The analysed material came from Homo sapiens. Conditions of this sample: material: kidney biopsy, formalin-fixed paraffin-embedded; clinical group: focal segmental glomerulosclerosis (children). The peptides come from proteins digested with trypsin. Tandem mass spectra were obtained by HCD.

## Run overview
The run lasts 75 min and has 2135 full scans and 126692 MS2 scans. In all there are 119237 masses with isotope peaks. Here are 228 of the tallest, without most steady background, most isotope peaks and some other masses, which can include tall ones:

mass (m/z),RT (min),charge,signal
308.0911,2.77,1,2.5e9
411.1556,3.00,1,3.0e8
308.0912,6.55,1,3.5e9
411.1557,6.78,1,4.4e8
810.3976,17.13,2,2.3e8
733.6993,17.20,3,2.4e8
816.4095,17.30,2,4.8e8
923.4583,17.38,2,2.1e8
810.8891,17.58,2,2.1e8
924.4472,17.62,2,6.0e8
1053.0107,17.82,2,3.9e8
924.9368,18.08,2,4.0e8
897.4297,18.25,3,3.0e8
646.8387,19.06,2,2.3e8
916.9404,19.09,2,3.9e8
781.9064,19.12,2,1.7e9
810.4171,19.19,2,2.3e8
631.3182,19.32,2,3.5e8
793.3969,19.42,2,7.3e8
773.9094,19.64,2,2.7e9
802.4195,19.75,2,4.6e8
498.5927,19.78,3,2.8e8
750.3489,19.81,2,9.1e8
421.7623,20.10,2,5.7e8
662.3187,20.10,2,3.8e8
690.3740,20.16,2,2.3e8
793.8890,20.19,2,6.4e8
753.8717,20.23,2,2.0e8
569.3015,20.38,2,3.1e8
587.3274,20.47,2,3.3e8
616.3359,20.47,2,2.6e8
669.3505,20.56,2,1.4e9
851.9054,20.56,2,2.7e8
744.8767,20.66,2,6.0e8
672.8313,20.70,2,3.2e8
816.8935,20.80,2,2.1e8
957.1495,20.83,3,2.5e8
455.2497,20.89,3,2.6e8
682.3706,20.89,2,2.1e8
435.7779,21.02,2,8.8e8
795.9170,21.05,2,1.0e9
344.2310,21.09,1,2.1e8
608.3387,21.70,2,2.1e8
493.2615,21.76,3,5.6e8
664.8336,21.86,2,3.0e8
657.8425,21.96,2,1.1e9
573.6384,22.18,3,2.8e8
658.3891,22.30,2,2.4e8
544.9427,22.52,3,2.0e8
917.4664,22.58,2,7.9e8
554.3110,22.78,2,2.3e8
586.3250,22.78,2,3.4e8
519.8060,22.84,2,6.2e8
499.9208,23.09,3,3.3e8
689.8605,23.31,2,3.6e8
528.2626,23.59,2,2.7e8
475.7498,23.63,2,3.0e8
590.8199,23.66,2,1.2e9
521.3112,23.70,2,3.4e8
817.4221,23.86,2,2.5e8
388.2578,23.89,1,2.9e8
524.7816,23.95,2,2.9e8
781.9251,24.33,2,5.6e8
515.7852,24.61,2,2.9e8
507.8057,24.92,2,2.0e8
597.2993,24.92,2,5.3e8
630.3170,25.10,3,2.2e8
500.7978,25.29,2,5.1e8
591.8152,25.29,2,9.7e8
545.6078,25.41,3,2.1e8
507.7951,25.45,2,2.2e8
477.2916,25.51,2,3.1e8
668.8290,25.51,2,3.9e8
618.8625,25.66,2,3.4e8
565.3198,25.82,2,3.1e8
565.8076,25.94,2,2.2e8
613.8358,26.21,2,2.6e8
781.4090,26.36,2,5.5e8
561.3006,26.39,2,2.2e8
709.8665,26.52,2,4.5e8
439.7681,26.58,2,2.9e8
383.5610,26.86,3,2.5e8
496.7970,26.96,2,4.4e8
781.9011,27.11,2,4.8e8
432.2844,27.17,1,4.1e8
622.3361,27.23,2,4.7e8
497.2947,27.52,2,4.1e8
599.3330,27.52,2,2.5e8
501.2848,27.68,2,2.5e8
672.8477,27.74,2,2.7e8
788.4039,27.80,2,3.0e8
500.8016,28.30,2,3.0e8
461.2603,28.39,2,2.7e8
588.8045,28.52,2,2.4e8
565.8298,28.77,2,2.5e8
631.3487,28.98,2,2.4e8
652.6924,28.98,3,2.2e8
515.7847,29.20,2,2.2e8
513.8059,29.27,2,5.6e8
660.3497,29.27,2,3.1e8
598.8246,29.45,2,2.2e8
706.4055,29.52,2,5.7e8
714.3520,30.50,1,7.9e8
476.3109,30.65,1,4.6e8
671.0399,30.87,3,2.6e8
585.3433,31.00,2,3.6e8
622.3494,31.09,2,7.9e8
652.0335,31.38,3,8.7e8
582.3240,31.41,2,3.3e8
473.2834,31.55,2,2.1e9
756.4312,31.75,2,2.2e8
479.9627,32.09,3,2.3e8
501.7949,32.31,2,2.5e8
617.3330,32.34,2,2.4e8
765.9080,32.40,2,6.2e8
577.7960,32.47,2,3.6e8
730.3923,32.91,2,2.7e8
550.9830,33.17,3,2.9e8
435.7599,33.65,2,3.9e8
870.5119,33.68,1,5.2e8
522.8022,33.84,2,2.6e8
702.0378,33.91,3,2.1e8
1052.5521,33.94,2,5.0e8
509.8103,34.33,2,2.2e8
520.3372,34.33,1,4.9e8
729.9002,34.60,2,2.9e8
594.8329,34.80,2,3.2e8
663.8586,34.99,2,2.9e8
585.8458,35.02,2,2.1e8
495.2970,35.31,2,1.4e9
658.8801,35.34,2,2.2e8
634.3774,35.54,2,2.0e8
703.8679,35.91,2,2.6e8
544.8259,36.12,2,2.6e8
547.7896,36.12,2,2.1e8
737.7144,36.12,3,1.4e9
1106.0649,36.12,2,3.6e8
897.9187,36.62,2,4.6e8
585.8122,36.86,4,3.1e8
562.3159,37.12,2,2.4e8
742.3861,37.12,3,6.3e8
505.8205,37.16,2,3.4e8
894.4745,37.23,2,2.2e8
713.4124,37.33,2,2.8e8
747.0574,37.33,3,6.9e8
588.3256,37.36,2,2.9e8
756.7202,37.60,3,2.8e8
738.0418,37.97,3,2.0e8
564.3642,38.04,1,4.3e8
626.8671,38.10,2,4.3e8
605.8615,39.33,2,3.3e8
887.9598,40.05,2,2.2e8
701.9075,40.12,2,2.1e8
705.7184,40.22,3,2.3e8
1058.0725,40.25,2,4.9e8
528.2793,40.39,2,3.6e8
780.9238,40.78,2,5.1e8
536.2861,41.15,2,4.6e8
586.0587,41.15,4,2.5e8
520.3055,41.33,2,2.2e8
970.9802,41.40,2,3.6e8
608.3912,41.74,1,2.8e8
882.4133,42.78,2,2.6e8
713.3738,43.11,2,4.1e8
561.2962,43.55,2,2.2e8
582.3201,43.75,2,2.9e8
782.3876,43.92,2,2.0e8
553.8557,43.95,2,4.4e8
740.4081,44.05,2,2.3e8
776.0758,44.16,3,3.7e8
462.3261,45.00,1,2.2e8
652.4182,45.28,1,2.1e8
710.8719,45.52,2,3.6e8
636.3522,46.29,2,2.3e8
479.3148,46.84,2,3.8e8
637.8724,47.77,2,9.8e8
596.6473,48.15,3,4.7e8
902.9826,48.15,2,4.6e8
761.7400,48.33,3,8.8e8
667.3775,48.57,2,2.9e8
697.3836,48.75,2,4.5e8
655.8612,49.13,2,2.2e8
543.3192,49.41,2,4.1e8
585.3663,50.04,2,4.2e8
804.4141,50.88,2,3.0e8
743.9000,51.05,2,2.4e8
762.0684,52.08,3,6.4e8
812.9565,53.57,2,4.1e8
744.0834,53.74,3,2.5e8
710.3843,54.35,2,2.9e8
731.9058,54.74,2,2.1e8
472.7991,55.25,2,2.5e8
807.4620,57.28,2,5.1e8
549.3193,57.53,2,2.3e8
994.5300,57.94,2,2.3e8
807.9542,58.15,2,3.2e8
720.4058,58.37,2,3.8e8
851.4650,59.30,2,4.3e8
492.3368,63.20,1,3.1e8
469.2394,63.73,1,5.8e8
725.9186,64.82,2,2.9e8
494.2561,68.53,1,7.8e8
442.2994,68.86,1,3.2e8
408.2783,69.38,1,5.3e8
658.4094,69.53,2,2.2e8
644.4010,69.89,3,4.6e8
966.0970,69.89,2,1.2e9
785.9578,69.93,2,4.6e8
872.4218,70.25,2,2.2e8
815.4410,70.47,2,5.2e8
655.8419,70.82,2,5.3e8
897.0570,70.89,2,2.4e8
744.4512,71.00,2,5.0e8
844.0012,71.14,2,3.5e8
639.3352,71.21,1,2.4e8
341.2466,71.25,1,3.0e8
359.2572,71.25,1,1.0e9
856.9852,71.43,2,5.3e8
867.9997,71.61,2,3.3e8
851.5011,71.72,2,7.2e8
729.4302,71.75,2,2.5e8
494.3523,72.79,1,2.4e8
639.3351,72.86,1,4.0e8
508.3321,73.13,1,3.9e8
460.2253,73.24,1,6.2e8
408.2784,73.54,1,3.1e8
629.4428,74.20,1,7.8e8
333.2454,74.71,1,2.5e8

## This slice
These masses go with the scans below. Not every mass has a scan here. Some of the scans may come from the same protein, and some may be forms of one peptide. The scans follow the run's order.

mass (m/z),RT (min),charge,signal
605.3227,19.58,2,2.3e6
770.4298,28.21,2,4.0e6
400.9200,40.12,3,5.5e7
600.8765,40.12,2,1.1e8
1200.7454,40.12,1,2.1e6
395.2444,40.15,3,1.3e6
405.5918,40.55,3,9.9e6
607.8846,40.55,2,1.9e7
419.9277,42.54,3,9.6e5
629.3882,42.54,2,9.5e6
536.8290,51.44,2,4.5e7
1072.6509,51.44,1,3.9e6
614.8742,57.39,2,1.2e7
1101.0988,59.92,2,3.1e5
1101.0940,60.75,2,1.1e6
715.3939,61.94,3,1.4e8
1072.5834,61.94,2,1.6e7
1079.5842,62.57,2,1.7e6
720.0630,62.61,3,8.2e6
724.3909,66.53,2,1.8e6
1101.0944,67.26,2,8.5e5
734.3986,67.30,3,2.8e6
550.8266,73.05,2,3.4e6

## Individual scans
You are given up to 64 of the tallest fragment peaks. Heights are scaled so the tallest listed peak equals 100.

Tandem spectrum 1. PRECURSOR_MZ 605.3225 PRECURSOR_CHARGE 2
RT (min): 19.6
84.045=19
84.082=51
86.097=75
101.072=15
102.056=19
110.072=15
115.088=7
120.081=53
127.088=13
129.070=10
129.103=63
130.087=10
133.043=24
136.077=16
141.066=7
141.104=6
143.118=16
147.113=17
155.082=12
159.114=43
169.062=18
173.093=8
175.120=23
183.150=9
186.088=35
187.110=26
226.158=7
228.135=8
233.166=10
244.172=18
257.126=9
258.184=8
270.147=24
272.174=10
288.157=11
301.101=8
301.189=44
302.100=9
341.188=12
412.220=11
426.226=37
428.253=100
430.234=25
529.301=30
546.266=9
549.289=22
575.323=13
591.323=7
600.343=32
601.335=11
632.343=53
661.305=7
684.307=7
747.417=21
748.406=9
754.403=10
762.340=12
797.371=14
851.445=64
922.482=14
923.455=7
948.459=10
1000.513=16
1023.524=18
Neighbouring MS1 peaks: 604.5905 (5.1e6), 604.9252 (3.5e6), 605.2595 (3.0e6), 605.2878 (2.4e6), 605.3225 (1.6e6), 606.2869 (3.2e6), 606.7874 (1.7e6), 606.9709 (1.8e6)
Best candidate: SVTAPYK[Formyl]YPR
Assignment confidence: 0.90
Ion assignments: 175.120 y1, 272.174 y2, 591.323 y4, 851.445 y6, 426.226 y6^2, 922.482 y7, 1023.524 y8, 187.110 b2, 288.157 b3, 270.147 b3-18, 341.188 b4-18, 159.114 a2, 136.077 Y immonium

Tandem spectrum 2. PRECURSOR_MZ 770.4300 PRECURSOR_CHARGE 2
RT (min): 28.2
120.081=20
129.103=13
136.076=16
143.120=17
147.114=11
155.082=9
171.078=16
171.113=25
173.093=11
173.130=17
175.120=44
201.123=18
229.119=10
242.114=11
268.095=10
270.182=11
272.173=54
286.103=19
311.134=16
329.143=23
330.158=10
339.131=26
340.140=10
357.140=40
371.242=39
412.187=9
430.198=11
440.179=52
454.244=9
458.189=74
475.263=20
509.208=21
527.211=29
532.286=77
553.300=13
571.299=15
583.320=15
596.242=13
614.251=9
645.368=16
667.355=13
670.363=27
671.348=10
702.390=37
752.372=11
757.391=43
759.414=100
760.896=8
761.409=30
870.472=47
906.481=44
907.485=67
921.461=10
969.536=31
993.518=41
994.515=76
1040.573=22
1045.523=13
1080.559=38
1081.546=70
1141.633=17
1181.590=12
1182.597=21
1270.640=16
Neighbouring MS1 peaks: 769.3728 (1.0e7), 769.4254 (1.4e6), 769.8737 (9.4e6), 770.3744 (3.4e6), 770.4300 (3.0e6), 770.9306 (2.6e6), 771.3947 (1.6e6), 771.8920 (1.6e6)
Best candidate: AVVETAVISSPDPVR
Assignment confidence: 0.99
Ion assignments: 175.120 y1, 371.242 y3, 583.320 y5, 670.363 y6, 757.391 y7, 870.472 y8, 969.536 y9, 1040.573 y10, 1141.633 y11, 171.113 b2, 270.182 b3, 571.299 b6, 553.300 b6-18, 143.120 a2, 761.409 p-18^2

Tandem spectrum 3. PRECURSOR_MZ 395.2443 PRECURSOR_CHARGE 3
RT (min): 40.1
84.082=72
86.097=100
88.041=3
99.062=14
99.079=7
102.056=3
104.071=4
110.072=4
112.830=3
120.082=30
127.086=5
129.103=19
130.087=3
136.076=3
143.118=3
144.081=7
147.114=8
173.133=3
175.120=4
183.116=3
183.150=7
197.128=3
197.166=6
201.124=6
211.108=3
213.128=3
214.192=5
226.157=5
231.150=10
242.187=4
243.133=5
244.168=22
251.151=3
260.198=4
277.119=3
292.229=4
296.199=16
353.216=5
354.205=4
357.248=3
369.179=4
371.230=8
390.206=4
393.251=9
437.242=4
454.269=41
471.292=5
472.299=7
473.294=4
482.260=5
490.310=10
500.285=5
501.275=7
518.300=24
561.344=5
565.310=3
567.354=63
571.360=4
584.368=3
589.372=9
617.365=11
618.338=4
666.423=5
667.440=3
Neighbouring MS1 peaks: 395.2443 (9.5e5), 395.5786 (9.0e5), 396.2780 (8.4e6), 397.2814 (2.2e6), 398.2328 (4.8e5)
Best candidate: KIEFVLN[Ammonia-loss]LPK
Assignment confidence: 0.75
Ion assignments: 147.114 y1, 244.168 y2, 357.248 y3, 454.269 y4, 567.354 y5, 666.423 y6, 242.187 b2, 371.230 b3, 518.300 b4, 617.365 b5, 129.103 y1-18, 130.087 y1-17, 226.157 y2-18, 437.242 y4-17, 353.216 b3-18, 354.205 b3-17, 500.285 b4-18, 501.275 b4-17, 214.192 a2, 589.372 a5, 183.116 int LN[Ammonia-loss]-28, 211.108 int LN[Ammonia-loss], 243.133 int IE, 277.119 int EF, 390.206 int IEF, 84.082 K-17 immonium, 86.097 L/I immonium, 102.056 E immonium, 120.082 F immonium

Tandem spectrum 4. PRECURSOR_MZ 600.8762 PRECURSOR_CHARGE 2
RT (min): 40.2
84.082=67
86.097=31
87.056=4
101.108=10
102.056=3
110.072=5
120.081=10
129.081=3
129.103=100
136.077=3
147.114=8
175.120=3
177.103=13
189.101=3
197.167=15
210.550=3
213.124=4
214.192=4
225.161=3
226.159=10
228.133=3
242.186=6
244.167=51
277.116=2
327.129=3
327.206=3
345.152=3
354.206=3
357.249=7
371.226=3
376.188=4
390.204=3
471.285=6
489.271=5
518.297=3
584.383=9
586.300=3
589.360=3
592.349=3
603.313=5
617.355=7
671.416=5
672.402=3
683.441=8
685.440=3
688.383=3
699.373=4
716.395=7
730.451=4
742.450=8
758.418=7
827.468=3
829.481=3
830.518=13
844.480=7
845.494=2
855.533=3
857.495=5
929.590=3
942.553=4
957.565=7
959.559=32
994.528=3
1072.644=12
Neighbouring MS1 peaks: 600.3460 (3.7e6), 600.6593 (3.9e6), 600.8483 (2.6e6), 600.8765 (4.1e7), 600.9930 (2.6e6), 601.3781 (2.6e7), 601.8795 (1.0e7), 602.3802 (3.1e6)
Best candidate: KIEFVLNLPK
Assignment confidence: 0.99
Ion assignments: 147.114 y1, 244.167 y2, 357.249 y3, 471.285 y4, 584.383 y5, 683.441 y6, 830.518 y7, 959.559 y8, 1072.644 y9, 242.186 b2, 371.226 b3, 518.297 b4, 617.355 b5, 730.451 b6, 844.480 b7, 957.565 b8, 129.103 y1-18, 225.161 b2-17, 354.206 b3-17, 827.468 b7-17, 101.108 a1, 214.192 a2, 592.349 p-17^2, 228.133 int LN, 277.116 int EF, 376.188 int EFV, 390.204 int IEF, 489.271 int IEFV, 84.082 K-17 immonium, 86.097 L/I immonium, 87.056 N immonium, 102.056 E immonium, 120.081 F immonium

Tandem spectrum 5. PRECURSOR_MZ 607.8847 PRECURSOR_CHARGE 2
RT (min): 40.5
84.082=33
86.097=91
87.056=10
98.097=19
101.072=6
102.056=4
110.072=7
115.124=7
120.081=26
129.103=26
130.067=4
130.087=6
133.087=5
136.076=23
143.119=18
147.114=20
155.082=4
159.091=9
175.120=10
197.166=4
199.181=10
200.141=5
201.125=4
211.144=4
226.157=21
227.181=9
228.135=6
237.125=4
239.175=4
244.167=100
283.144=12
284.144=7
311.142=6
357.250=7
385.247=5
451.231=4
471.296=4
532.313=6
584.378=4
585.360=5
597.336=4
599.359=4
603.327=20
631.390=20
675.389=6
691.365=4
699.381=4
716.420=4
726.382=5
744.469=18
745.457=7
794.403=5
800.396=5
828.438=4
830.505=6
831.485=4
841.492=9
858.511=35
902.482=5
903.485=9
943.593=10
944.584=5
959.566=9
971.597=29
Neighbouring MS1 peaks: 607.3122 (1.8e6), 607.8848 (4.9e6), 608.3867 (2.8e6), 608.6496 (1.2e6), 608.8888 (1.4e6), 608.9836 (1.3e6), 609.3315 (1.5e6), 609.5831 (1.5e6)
Compared with scan 4, the neutral mass is about 14.02 Da heavier. The peaks in common include scan 4's y1, y2, y3, y4, y5, y7 and y8. Moved by the same mass: scan 4's b3 to 385.247, b4 to 532.313, b6 to 744.469, b7 to 858.511, b8 to 971.597.
Best candidate: K[Methyl]IEFVLNLPK
Assignment confidence: 0.90
Ion assignments: 147.114 y1, 244.167 y2, 357.250 y3, 471.296 y4, 584.378 y5, 830.505 y7, 959.566 y8, 385.247 b3, 532.313 b4, 631.390 b5, 744.469 b6, 858.511 b7, 971.597 b8, 129.103 y1-18, 130.087 y1-17, 226.157 y2-18, 239.175 b2-17, 841.492 b7-17, 115.124 a1, 599.359 p-17^2, 200.141 int LN-28, 211.144 int LP, 228.135 int LN, 84.082 K-17 immonium, 86.097 L/I immonium, 87.056 N immonium, 102.056 E immonium, 120.081 F immonium

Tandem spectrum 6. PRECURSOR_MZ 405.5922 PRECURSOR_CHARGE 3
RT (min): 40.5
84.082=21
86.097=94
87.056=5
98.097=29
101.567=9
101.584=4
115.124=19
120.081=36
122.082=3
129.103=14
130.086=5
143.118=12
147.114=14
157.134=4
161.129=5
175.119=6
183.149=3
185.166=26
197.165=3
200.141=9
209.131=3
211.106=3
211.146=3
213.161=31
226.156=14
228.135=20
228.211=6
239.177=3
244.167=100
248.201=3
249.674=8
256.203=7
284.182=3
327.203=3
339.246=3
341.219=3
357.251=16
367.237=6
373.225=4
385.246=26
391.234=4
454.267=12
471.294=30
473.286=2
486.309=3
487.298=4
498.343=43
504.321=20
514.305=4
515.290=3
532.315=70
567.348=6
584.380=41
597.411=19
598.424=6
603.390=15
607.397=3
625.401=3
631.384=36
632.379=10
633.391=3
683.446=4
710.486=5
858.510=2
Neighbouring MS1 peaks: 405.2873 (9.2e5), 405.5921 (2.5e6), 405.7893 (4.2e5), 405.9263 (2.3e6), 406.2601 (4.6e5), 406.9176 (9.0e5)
Same neutral mass as scan 5, in a different charge state and at about the same time. Recurring here: scan 5's b4, b5, b7, y1, y2, y3, y4 and y5.
Best candidate: K[Methyl]IEFVLNLPK
Assignment confidence: 0.90
Ion assignments: 147.114 y1, 244.167 y2, 357.251 y3, 471.294 y4, 584.380 y5, 683.446 y6, 256.203 b2, 385.246 b3, 532.315 b4, 631.384 b5, 858.510 b7, 129.103 y1-18, 130.086 y1-17, 226.156 y2-18, 454.267 y4-17, 567.348 y5-17, 284.182 y5-17^2, 239.177 b2-17, 367.237 b3-18, 514.305 b4-18, 515.290 b4-17, 115.124 a1, 228.211 a2, 504.321 a4, 603.390 a5, 183.149 int LP-28, 185.166 int VL-28, 200.141 int LN-28, 211.146 int LP, 213.161 int VL, 228.135 int LN, 327.203 int VLN, 341.219 int LNL, 84.082 K-17 immonium, 86.097 L/I immonium, 87.056 N immonium, 120.081 F immonium

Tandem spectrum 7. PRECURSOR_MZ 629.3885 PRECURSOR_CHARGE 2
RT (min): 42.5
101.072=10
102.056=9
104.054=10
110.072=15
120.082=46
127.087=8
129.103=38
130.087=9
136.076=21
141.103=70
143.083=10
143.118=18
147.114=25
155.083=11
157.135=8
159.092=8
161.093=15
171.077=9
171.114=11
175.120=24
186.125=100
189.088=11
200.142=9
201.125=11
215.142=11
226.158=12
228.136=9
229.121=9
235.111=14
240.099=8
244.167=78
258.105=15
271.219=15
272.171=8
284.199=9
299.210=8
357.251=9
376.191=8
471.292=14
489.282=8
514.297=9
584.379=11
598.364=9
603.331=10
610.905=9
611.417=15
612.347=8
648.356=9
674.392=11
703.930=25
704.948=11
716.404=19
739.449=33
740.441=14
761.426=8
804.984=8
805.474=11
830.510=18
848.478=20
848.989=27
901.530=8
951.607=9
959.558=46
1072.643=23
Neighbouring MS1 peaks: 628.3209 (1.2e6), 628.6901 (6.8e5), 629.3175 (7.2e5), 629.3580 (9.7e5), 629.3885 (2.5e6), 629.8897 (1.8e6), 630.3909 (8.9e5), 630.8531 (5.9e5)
Against scan 4, the neutral mass is about 57.02 Da heavier. The peaks in common include scan 4's y1, y2, y3, y4, y5, y7, y8 and y9. Moved by the same mass: scan 4's b2 to 299.210, b5 to 674.392.
Best candidate: [Carbamidomethyl]-KIEFVLNLPK
Assignment confidence: 0.75
Other possibilities: K[Carbamidomethyl]IEFVLNLPK, probability 0.15
Ion assignments (first sequence): 147.114 y1, 244.167 y2, 357.251 y3, 471.292 y4, 584.379 y5, 830.510 y7, 959.558 y8, 1072.643 y9, 186.125 b1, 299.210 b2, 674.392 b5, 901.530 b7, 129.103 y1-18, 130.087 y1-17, 226.158 y2-18, 376.191 int EFV, 102.056 E immonium, 120.082 F immonium

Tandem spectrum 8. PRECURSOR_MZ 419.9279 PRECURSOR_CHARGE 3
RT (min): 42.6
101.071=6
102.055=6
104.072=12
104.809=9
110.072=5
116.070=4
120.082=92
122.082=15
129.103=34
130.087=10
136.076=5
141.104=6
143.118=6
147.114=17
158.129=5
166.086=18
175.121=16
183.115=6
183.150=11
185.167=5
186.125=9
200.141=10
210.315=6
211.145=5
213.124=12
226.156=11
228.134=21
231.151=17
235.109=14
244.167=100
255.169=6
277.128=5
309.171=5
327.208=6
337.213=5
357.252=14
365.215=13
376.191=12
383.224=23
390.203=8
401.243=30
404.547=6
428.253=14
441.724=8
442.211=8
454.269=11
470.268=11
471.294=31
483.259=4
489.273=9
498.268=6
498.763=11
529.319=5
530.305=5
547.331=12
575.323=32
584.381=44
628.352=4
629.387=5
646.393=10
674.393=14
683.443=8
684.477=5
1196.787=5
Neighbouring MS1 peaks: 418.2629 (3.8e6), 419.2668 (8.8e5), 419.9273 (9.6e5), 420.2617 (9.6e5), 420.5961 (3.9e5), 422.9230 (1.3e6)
Compared with scan 4, the neutral mass is about 57.02 Da heavier. Shared peaks include scan 4's y1, y2, y3, y4, y5 and y6. Shifted by that mass: scan 4's b3 to 428.253, b4 to 575.323, b5 to 674.393.
Best candidate: [Carbamidomethyl]-KIEFVLNLPK
Assignment confidence: 0.85
Other possibilities: K[Carbamidomethyl]IEFVLNLPK, probability 0.05
Ion assignments (first sequence): 147.114 y1, 244.167 y2, 357.252 y3, 471.294 y4, 584.381 y5, 683.443 y6, 186.125 b1, 428.253 b3, 575.323 b4, 674.393 b5, 129.103 y1-18, 130.087 y1-17, 226.156 y2-18, 454.269 y4-17, 141.104 b2-18^2, 547.331 b9-18^2, 158.129 a1, 646.393 a5, 629.387 p^2, 183.150 int LP-28, 200.141 int LN-28, 211.145 int LP, 228.134 int LN, 376.191 int EFV, 390.203 int IEF, 489.273 int IEFV, 102.055 E immonium, 120.082 F immonium

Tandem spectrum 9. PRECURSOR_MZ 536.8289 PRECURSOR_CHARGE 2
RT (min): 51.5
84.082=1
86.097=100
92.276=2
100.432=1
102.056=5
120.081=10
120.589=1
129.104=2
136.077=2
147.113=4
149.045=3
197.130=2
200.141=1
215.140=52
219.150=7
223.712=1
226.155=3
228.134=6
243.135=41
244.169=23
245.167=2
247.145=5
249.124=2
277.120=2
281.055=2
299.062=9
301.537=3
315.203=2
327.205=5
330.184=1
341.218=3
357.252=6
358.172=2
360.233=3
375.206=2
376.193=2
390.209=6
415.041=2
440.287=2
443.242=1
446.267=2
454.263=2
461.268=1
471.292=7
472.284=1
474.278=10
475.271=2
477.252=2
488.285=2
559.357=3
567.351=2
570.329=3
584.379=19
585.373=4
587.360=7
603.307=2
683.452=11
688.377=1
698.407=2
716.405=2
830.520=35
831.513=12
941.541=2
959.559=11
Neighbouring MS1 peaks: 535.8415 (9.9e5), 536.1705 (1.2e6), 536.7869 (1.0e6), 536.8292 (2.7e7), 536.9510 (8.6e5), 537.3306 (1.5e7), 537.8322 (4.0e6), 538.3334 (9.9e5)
Compared with scan 4, the neutral mass is about 128.09 Da lighter. Shared peaks include that scan's y1, y2, y3, y4, y5, y6, y7 and y8. Moved by the same mass: that scan's b3 to 243.135 (b2 here), b4 to 390.209 (b3 here).
Best candidate: IEFVLNLPK
Assignment confidence: 0.99
Ion assignments: 147.113 y1, 244.169 y2, 357.252 y3, 471.292 y4, 584.379 y5, 683.452 y6, 830.520 y7, 959.559 y8, 243.135 b2, 390.209 b3, 716.405 b6, 129.104 y1-18, 226.155 y2-18, 454.263 y4-17, 567.351 y5-17, 941.541 y8-18, 215.140 a2, 200.141 int LN-28, 219.150 int FV-28, 228.134 int LN, 247.145 int FV, 249.124 int EF-28, 277.120 int EF, 327.205 int VLN, 341.218 int LNL, 360.233 int FVL, 440.287 int VLNL, 84.082 K-17 immonium, 86.097 L/I immonium, 102.056 E immonium, 120.081 F immonium

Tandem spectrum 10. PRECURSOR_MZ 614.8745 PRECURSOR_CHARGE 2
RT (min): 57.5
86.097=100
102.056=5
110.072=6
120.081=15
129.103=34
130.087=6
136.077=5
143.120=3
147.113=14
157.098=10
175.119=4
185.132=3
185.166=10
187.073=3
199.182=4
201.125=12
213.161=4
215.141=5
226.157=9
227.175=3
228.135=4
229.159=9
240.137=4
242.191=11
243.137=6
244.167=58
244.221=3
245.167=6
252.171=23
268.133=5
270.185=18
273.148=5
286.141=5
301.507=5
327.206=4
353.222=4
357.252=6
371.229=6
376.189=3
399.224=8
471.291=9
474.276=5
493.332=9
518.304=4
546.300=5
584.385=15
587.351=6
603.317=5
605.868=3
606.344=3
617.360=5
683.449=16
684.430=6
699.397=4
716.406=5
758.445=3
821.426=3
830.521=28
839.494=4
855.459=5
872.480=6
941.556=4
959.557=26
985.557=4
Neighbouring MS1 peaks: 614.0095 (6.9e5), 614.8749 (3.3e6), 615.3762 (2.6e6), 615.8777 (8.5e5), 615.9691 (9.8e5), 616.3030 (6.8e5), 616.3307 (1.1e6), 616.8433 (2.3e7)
Against scan 4, this peptide measures about 28.00 Da heavier. The peaks in common include that scan's y1, y2, y3, y4, y5, y6, y7 and y8. Moved by the same mass: that scan's b2 to 270.185, b3 to 399.224, b4 to 546.300, b6 to 758.445, b7 to 872.480.
Best candidate: K[Formyl]IEFVLNLPK
Assignment confidence: 0.60
Other possibilities: [Formyl]-KIEFVLNLPK, probability 0.25
Ion assignments (first sequence): 147.113 y1, 244.167 y2, 357.252 y3, 471.291 y4, 584.385 y5, 683.449 y6, 830.521 y7, 959.557 y8, 270.185 b2, 399.224 b3, 546.300 b4, 758.445 b6, 872.480 b7, 985.557 b8, 130.087 y1-17, 226.157 y2-18, 941.556 y8-18, 252.171 b2-18, 855.459 b7-17, 129.103 a1, 371.229 a3, 605.868 p-18^2, 606.344 p-17^2, 185.166 int VL-28, 213.161 int VL, 215.141 int IE-28, 228.135 int LN, 243.137 int IE, 327.206 int VLN, 376.189 int EFV, 474.276 int FVLN, 86.097 L/I immonium, 102.056 E immonium, 120.081 F immonium

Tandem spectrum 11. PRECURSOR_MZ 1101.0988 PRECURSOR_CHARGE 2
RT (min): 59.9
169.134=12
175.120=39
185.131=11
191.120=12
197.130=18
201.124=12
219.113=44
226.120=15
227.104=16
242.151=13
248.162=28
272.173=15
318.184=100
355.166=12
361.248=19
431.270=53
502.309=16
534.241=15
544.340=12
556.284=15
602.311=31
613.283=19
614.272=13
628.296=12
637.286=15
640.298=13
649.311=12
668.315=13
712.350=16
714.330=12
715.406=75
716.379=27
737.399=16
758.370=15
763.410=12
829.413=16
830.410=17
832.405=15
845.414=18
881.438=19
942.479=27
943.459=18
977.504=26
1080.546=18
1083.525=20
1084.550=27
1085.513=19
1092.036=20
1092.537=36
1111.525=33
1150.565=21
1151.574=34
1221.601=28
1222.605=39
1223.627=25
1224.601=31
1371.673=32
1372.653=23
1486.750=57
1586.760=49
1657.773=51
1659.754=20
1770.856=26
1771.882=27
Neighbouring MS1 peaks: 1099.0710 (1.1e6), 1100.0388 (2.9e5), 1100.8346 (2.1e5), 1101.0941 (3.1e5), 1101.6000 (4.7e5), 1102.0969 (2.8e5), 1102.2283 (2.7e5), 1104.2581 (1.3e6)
Best candidate: AFVILASQFLSH[Carbamidomethyl]DPEQLTK
Assignment confidence: 0.70
Ion assignments: 248.162 y2, 361.248 y3, 715.406 y6, 830.410 y7, 1111.525 y9, 1224.601 y10, 1371.673 y11, 1586.760 y13, 1657.773 y14, 829.413 y14^2, 1770.856 y15, 942.479 y16^2, 219.113 b2, 318.184 b3, 431.270 b4, 544.340 b5, 1486.750 b13, 977.504 b17^2, 191.120 a2, 201.124 int LS

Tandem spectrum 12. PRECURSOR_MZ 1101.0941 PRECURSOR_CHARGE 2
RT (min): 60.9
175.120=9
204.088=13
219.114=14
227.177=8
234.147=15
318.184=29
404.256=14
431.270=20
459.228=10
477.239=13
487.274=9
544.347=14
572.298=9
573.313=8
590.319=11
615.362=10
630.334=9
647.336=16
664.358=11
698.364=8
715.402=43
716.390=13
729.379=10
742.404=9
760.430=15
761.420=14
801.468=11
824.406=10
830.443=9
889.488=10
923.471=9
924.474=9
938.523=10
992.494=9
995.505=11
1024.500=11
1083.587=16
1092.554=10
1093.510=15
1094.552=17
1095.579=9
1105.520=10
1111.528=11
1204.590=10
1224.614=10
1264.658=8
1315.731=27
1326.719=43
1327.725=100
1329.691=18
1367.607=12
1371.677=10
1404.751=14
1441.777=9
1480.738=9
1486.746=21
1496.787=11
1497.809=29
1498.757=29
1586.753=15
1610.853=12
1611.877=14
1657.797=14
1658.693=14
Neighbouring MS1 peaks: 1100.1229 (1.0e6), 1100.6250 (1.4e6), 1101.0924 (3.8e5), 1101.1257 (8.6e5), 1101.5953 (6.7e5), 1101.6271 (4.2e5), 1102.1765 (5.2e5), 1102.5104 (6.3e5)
Best candidate: AFVILASQFLSH[Carbamidomethyl]DPEQLTK
Assignment confidence: 0.70
Other possibilities: AFVILASQFLSHD[Carbamidomethyl]PEQLTK, probability 0.05
Ion assignments (first sequence): 715.402 y6, 1024.500 y8, 1111.528 y9, 1224.614 y10, 1371.677 y11, 1586.753 y13, 1657.797 y14, 219.114 b2, 318.184 b3, 431.270 b4, 544.347 b5, 1486.746 b13, 698.364 y6-17, 1093.510 y9-18, 1092.554 p-17^2

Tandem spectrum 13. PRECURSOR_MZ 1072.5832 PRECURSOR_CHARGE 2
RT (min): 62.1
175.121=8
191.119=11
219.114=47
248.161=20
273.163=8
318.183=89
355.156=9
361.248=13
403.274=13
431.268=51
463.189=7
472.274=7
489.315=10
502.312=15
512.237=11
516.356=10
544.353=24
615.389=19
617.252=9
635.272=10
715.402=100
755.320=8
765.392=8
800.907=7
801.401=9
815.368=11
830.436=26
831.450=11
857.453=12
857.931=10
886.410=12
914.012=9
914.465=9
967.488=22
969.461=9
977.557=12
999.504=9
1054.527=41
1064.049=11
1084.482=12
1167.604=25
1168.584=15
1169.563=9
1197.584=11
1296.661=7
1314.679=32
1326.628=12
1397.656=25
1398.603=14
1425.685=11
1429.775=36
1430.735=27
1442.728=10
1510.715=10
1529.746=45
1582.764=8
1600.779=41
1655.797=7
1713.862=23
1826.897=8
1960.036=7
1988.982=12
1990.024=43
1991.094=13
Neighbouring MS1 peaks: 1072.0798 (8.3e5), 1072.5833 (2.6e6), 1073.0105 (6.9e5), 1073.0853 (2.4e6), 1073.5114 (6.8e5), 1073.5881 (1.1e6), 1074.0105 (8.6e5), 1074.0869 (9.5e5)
Best candidate: AFVILASQFLSHDPEQLTK
Assignment confidence: 0.99
Ion assignments: 248.161 y2, 361.248 y3, 489.315 y4, 715.402 y6, 830.436 y7, 967.488 y8, 1054.527 y9, 1167.604 y10, 1314.679 y11, 1442.728 y12, 1529.746 y13, 765.392 y13^2, 1600.779 y14, 800.907 y14^2, 1713.862 y15, 857.453 y15^2, 219.114 b2, 318.183 b3, 431.268 b4, 544.353 b5, 615.389 b6, 977.557 b9, 1429.775 b13, 999.504 b18^2, 472.274 y4-17, 1296.661 y11-18, 1425.685 y12-17, 1582.764 y14-18, 191.119 a2, 403.274 a4, 516.356 a5, 1064.049 p-17^2
Probably co-isolated: TAFDEAIAELDTLNEDSYK (2+, m/z 1073.01): 512.237 y4, 635.272 b6, 755.320 y6, 969.461 y8, 1084.482 y9, 1397.656 y12

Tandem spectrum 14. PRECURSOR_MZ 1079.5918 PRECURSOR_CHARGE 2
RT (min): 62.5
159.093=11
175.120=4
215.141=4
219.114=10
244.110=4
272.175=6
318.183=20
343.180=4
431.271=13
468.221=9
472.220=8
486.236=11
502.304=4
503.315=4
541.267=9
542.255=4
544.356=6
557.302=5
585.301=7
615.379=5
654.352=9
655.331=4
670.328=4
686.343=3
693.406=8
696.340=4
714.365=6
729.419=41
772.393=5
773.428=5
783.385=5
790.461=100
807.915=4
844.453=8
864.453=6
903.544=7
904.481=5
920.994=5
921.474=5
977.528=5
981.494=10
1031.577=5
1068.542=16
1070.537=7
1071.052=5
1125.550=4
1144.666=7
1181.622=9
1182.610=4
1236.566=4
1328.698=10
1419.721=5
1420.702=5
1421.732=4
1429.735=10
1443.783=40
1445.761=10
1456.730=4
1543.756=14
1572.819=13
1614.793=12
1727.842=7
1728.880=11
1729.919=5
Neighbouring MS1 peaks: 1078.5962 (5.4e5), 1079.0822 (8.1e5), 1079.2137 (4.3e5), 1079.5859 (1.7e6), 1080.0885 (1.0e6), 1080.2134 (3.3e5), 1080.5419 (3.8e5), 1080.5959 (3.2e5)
Best candidate: AFVILASQFLSHDPEQLTK[Methyl]
Assignment confidence: 0.40
Other possibilities: AFVILASQFLSHDPE[Methyl]QLTK, probability 0.35
Ion assignments (first sequence): 503.315 y4, 729.419 y6, 844.453 y7, 981.494 y8, 1068.542 y9, 1181.622 y10, 1328.698 y11, 1456.730 y12, 1543.756 y13, 772.393 y13^2, 1614.793 y14, 807.915 y14^2, 864.453 y15^2, 920.994 y16^2, 219.114 b2, 318.183 b3, 431.271 b4, 544.356 b5, 615.379 b6, 977.528 b9, 1429.735 b13, 1071.052 p-17^2

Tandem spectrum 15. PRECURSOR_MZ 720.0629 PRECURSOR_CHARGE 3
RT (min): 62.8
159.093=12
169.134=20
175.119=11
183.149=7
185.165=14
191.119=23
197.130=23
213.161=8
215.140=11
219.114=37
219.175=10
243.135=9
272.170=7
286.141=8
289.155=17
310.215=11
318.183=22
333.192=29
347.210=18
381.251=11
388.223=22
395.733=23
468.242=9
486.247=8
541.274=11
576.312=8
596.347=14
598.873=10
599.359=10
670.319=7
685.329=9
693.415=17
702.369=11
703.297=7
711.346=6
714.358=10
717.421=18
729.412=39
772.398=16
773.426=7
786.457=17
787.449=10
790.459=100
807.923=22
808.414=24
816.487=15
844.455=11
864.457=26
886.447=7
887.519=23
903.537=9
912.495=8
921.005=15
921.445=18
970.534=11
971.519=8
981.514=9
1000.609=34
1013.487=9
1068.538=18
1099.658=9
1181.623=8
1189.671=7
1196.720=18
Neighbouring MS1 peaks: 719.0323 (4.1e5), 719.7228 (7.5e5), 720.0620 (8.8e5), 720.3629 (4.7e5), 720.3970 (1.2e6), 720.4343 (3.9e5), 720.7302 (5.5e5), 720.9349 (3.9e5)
Compared with scan 13, this peptide measures about 14.02 Da heavier. Recurring here: scan 13's b2 and b3. Shifted by that mass: scan 13's y6 to 729.412, y7 to 844.455, y8 to 981.514, y9 to 1068.538, y10 to 1181.623.
Best candidate: AFVILASQFLSHDPE[Methyl]QLTK
Assignment confidence: 0.65
Other possibilities: AFVILASQFLSHDPEQLTK[Methyl], probability 0.15
Ion assignments (first sequence): 729.412 y6, 844.455 y7, 981.514 y8, 1068.538 y9, 1181.623 y10, 772.398 y13^2, 807.923 y14^2, 864.457 y15^2, 921.005 y16^2, 970.534 y17^2, 219.114 b2, 318.183 b3, 912.495 y16-17^2, 191.119 a2

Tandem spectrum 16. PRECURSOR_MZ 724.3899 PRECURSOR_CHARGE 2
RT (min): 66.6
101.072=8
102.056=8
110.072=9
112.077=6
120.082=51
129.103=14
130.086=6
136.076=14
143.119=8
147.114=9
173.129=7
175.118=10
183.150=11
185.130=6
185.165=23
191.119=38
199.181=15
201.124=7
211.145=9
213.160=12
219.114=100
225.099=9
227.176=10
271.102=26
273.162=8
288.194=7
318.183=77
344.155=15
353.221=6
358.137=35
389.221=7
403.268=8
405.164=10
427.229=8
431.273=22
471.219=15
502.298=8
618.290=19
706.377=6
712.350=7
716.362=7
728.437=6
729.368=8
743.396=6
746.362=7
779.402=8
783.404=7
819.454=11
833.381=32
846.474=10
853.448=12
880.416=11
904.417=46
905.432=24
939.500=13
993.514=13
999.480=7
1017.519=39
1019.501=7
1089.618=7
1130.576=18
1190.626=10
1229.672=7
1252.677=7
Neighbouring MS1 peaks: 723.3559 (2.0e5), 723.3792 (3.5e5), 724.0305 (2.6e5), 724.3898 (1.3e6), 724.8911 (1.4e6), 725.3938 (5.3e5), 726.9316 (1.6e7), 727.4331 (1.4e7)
Compared with scan 13, this peptide measures about 696.39 Da lighter. Recurring here: scan 13's b2, b3 and b4. Shifted by that mass: that scan's y8 to 271.102 (y2 here), y9 to 358.137 (y3 here), y10 to 471.219 (y4 here), y11 to 618.290 (y5 here).
Best candidate: AFVILASQFLSHD
Assignment confidence: 0.99
Ion assignments: 271.102 y2, 358.137 y3, 471.219 y4, 618.290 y5, 746.362 y6, 833.381 y7, 904.417 y8, 1017.519 y9, 1130.576 y10, 1229.672 y11, 219.114 b2, 318.183 b3, 431.273 b4, 999.480 y9-18, 191.119 a2, 173.129 int LS-28, 185.130 int LA, 185.165 int VI-28, 199.181 int IL-28, 201.124 int LS, 213.160 int VI, 225.099 int SH, 227.176 int IL, 389.221 int QFL, 101.072 Q immonium, 110.072 H immonium, 120.082 F immonium

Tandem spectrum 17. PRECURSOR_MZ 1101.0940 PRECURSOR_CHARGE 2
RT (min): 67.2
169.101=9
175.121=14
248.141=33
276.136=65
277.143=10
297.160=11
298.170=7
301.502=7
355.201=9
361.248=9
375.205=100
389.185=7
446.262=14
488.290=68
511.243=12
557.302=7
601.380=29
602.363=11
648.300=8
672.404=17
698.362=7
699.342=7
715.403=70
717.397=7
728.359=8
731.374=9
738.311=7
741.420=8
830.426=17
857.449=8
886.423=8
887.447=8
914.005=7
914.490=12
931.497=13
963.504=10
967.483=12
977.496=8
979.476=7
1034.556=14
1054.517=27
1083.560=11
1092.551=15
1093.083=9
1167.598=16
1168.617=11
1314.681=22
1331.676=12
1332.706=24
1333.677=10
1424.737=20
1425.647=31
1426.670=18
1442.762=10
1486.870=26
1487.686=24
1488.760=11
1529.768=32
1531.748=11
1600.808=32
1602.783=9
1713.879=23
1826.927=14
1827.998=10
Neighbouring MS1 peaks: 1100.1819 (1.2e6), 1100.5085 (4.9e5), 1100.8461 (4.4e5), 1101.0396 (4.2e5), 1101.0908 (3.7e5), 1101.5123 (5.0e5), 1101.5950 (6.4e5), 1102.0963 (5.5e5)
Compared with scan 13, this peptide measures about 57.02 Da heavier. Recurring here: that scan's y8, y9, y10, y11, y13, y14, y15 and y15^2. Shifted by that mass: scan 13's b2 to 276.136, b3 to 375.205, b4 to 488.290, b5 to 601.380, b6 to 672.404.
Best candidate: [Carbamidomethyl]-AFVILASQFLSHDPEQLTK
Assignment confidence: 0.75
Ion assignments: 361.248 y3, 715.403 y6, 830.426 y7, 967.483 y8, 1054.517 y9, 1167.598 y10, 1314.681 y11, 1442.762 y12, 1529.768 y13, 1600.808 y14, 1713.879 y15, 857.449 y15^2, 914.005 y16^2, 963.504 y17^2, 276.136 b2, 375.205 b3, 488.290 b4, 601.380 b5, 672.404 b6, 1034.556 b9, 977.496 b17^2, 698.362 y6-17, 1424.737 y12-18, 741.420 b7-18, 248.141 a2, 1092.551 p-17^2

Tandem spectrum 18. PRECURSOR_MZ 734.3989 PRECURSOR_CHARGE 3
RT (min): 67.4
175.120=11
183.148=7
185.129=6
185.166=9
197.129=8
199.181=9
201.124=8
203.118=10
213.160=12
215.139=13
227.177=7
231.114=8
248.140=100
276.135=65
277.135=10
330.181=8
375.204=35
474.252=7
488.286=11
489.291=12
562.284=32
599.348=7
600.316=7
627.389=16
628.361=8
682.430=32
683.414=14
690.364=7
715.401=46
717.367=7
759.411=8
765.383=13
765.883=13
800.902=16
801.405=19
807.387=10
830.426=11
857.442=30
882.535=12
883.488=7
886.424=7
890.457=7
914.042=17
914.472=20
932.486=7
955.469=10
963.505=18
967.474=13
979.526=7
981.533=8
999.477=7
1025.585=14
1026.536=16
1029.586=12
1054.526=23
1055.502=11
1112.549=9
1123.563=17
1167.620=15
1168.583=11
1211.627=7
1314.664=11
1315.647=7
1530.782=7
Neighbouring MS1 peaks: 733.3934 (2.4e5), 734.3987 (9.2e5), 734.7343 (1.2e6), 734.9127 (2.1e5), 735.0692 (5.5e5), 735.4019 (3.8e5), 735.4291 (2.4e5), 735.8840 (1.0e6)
Compared with scan 13, this peptide measures about 57.02 Da heavier. Shared peaks include scan 13's y7, y8, y9, y10, y11, y13^2, y14^2 and y15^2. Moved by the same mass: scan 13's b2 to 276.135, b3 to 375.204, b4 to 488.286.
Best candidate: [Carbamidomethyl]-AFVILASQFLSHDPEQLTK
Assignment confidence: 0.70
Ion assignments: 715.401 y6, 830.426 y7, 967.474 y8, 1054.526 y9, 1167.620 y10, 1314.664 y11, 765.383 y13^2, 800.902 y14^2, 857.442 y15^2, 963.505 y17^2, 276.135 b2, 375.204 b3, 488.286 b4, 248.140 a2, 185.129 int LA, 185.166 int VI-28, 197.129 int LT-18, 199.181 int IL-28, 201.124 int LS, 213.160 int VI, 215.139 int LT, 227.177 int IL, 765.883 y13^2 M+1, 801.405 y14^2 M+1

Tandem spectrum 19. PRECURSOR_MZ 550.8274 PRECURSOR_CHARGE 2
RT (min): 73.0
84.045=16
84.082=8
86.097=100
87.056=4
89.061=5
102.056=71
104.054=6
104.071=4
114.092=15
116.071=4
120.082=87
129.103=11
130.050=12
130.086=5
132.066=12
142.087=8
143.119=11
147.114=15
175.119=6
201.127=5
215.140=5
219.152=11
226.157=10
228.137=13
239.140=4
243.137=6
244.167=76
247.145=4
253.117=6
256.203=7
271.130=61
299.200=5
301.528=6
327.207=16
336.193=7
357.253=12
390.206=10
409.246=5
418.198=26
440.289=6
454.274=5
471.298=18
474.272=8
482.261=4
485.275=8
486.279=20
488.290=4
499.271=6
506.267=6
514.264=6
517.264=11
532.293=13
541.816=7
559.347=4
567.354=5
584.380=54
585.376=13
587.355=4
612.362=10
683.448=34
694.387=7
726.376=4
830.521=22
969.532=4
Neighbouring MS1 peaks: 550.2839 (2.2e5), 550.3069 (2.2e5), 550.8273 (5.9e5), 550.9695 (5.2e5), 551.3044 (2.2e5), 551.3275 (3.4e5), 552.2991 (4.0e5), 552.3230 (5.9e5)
Compared with scan 9, the neutral mass is about 28.00 Da heavier. Shared peaks include that scan's y1, y2, y3, y4, y5, y6 and y7. Moved by the same mass: that scan's b2 to 271.130, b3 to 418.198.
Best candidate: [Formyl]-IEFVLNLPK
Assignment confidence: 0.85
Ion assignments: 147.114 y1, 244.167 y2, 357.253 y3, 471.298 y4, 584.380 y5, 683.448 y6, 830.521 y7, 142.087 b1, 271.130 b2, 418.198 b3, 517.264 b4, 129.103 y1-18, 130.086 y1-17, 226.157 y2-18, 454.274 y4-17, 567.354 y5-17, 253.117 b2-18, 726.376 b6-18, 114.092 a1, 243.137 a2, 390.206 a3, 541.816 p-18^2, 219.152 int FV-28, 228.137 int LN, 247.145 int FV, 327.207 int VLN, 440.289 int VLNL, 474.272 int FVLN, 84.045 E-18 immonium, 84.082 K-17 immonium, 86.097 L/I immonium, 87.056 N immonium, 102.056 E immonium, 120.082 F immonium

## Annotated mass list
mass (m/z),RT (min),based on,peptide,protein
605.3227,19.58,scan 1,SVTAPYK[Formyl]YPR,ACSM2B (or a close relative)
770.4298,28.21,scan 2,AVVETAVISSPDPVR,ACSM2B (or a close relative)
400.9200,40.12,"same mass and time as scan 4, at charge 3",KIEFVLNLPK,ACSM2B (or a close relative)
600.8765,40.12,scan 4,KIEFVLNLPK,ACSM2B (or a close relative)
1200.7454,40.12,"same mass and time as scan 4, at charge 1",KIEFVLNLPK,ACSM2B (or a close relative)
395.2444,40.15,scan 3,KIEFVLN[Ammonia-loss]LPK (uncertain),"ACSM2B (or a close relative), if the peptide is right"
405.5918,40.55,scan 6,K[Methyl]IEFVLNLPK,ACSM2B (or a close relative)
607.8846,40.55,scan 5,K[Methyl]IEFVLNLPK,ACSM2B (or a close relative)
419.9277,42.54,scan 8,[Carbamidomethyl]-KIEFVLNLPK (site uncertain),ACSM2B (or a close relative)
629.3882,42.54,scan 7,[Carbamidomethyl]-KIEFVLNLPK (site uncertain),ACSM2B (or a close relative)
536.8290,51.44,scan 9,IEFVLNLPK,ACSM2B (or a close relative)
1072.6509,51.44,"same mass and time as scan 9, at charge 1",IEFVLNLPK,ACSM2B (or a close relative)
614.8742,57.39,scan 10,K[Formyl]IEFVLNLPK (site uncertain),ACSM2B (or a close relative)
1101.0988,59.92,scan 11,AFVILASQFLSH[Carbamidomethyl]DPEQLTK (uncertain),"ACSM2B, if the peptide is right"
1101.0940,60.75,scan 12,AFVILASQFLSH[Carbamidomethyl]DPEQLTK (uncertain),"ACSM2B, if the peptide is right"
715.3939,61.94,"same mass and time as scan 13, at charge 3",AFVILASQFLSHDPEQLTK,ACSM2B
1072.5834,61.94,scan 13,AFVILASQFLSHDPEQLTK,ACSM2B
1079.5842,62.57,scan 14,AFVILASQFLSHDPEQLTK[Methyl] (only a guess),"ACSM2B, if the peptide is right"
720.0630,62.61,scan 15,AFVILASQFLSHDPE[Methyl]QLTK (site uncertain),ACSM2B
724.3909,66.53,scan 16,AFVILASQFLSHD,ACSM2B
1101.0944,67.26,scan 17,[Carbamidomethyl]-AFVILASQFLSHDPEQLTK (uncertain),"ACSM2B, if the peptide is right"
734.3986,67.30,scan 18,[Carbamidomethyl]-AFVILASQFLSHDPEQLTK (uncertain),"ACSM2B, if the peptide is right"
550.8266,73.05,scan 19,[Formyl]-IEFVLNLPK,ACSM2B (or a close relative)

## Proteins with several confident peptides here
- Scans 1, 2, 4, 5, 6, 7, 8, 9, 10, 13, 15, 16 and 19: 6 peptides of Acyl-coenzyme A synthetase ACSM2B, mitochondrial (ACSM2B, Q68CK6). These scans cover residues 487-501, 507-525 and 533-552 of its 577 residues. 4 of the peptides could also come from a close relative. Scans 3, 11, 12, 14, 17 and 18 may belong here too.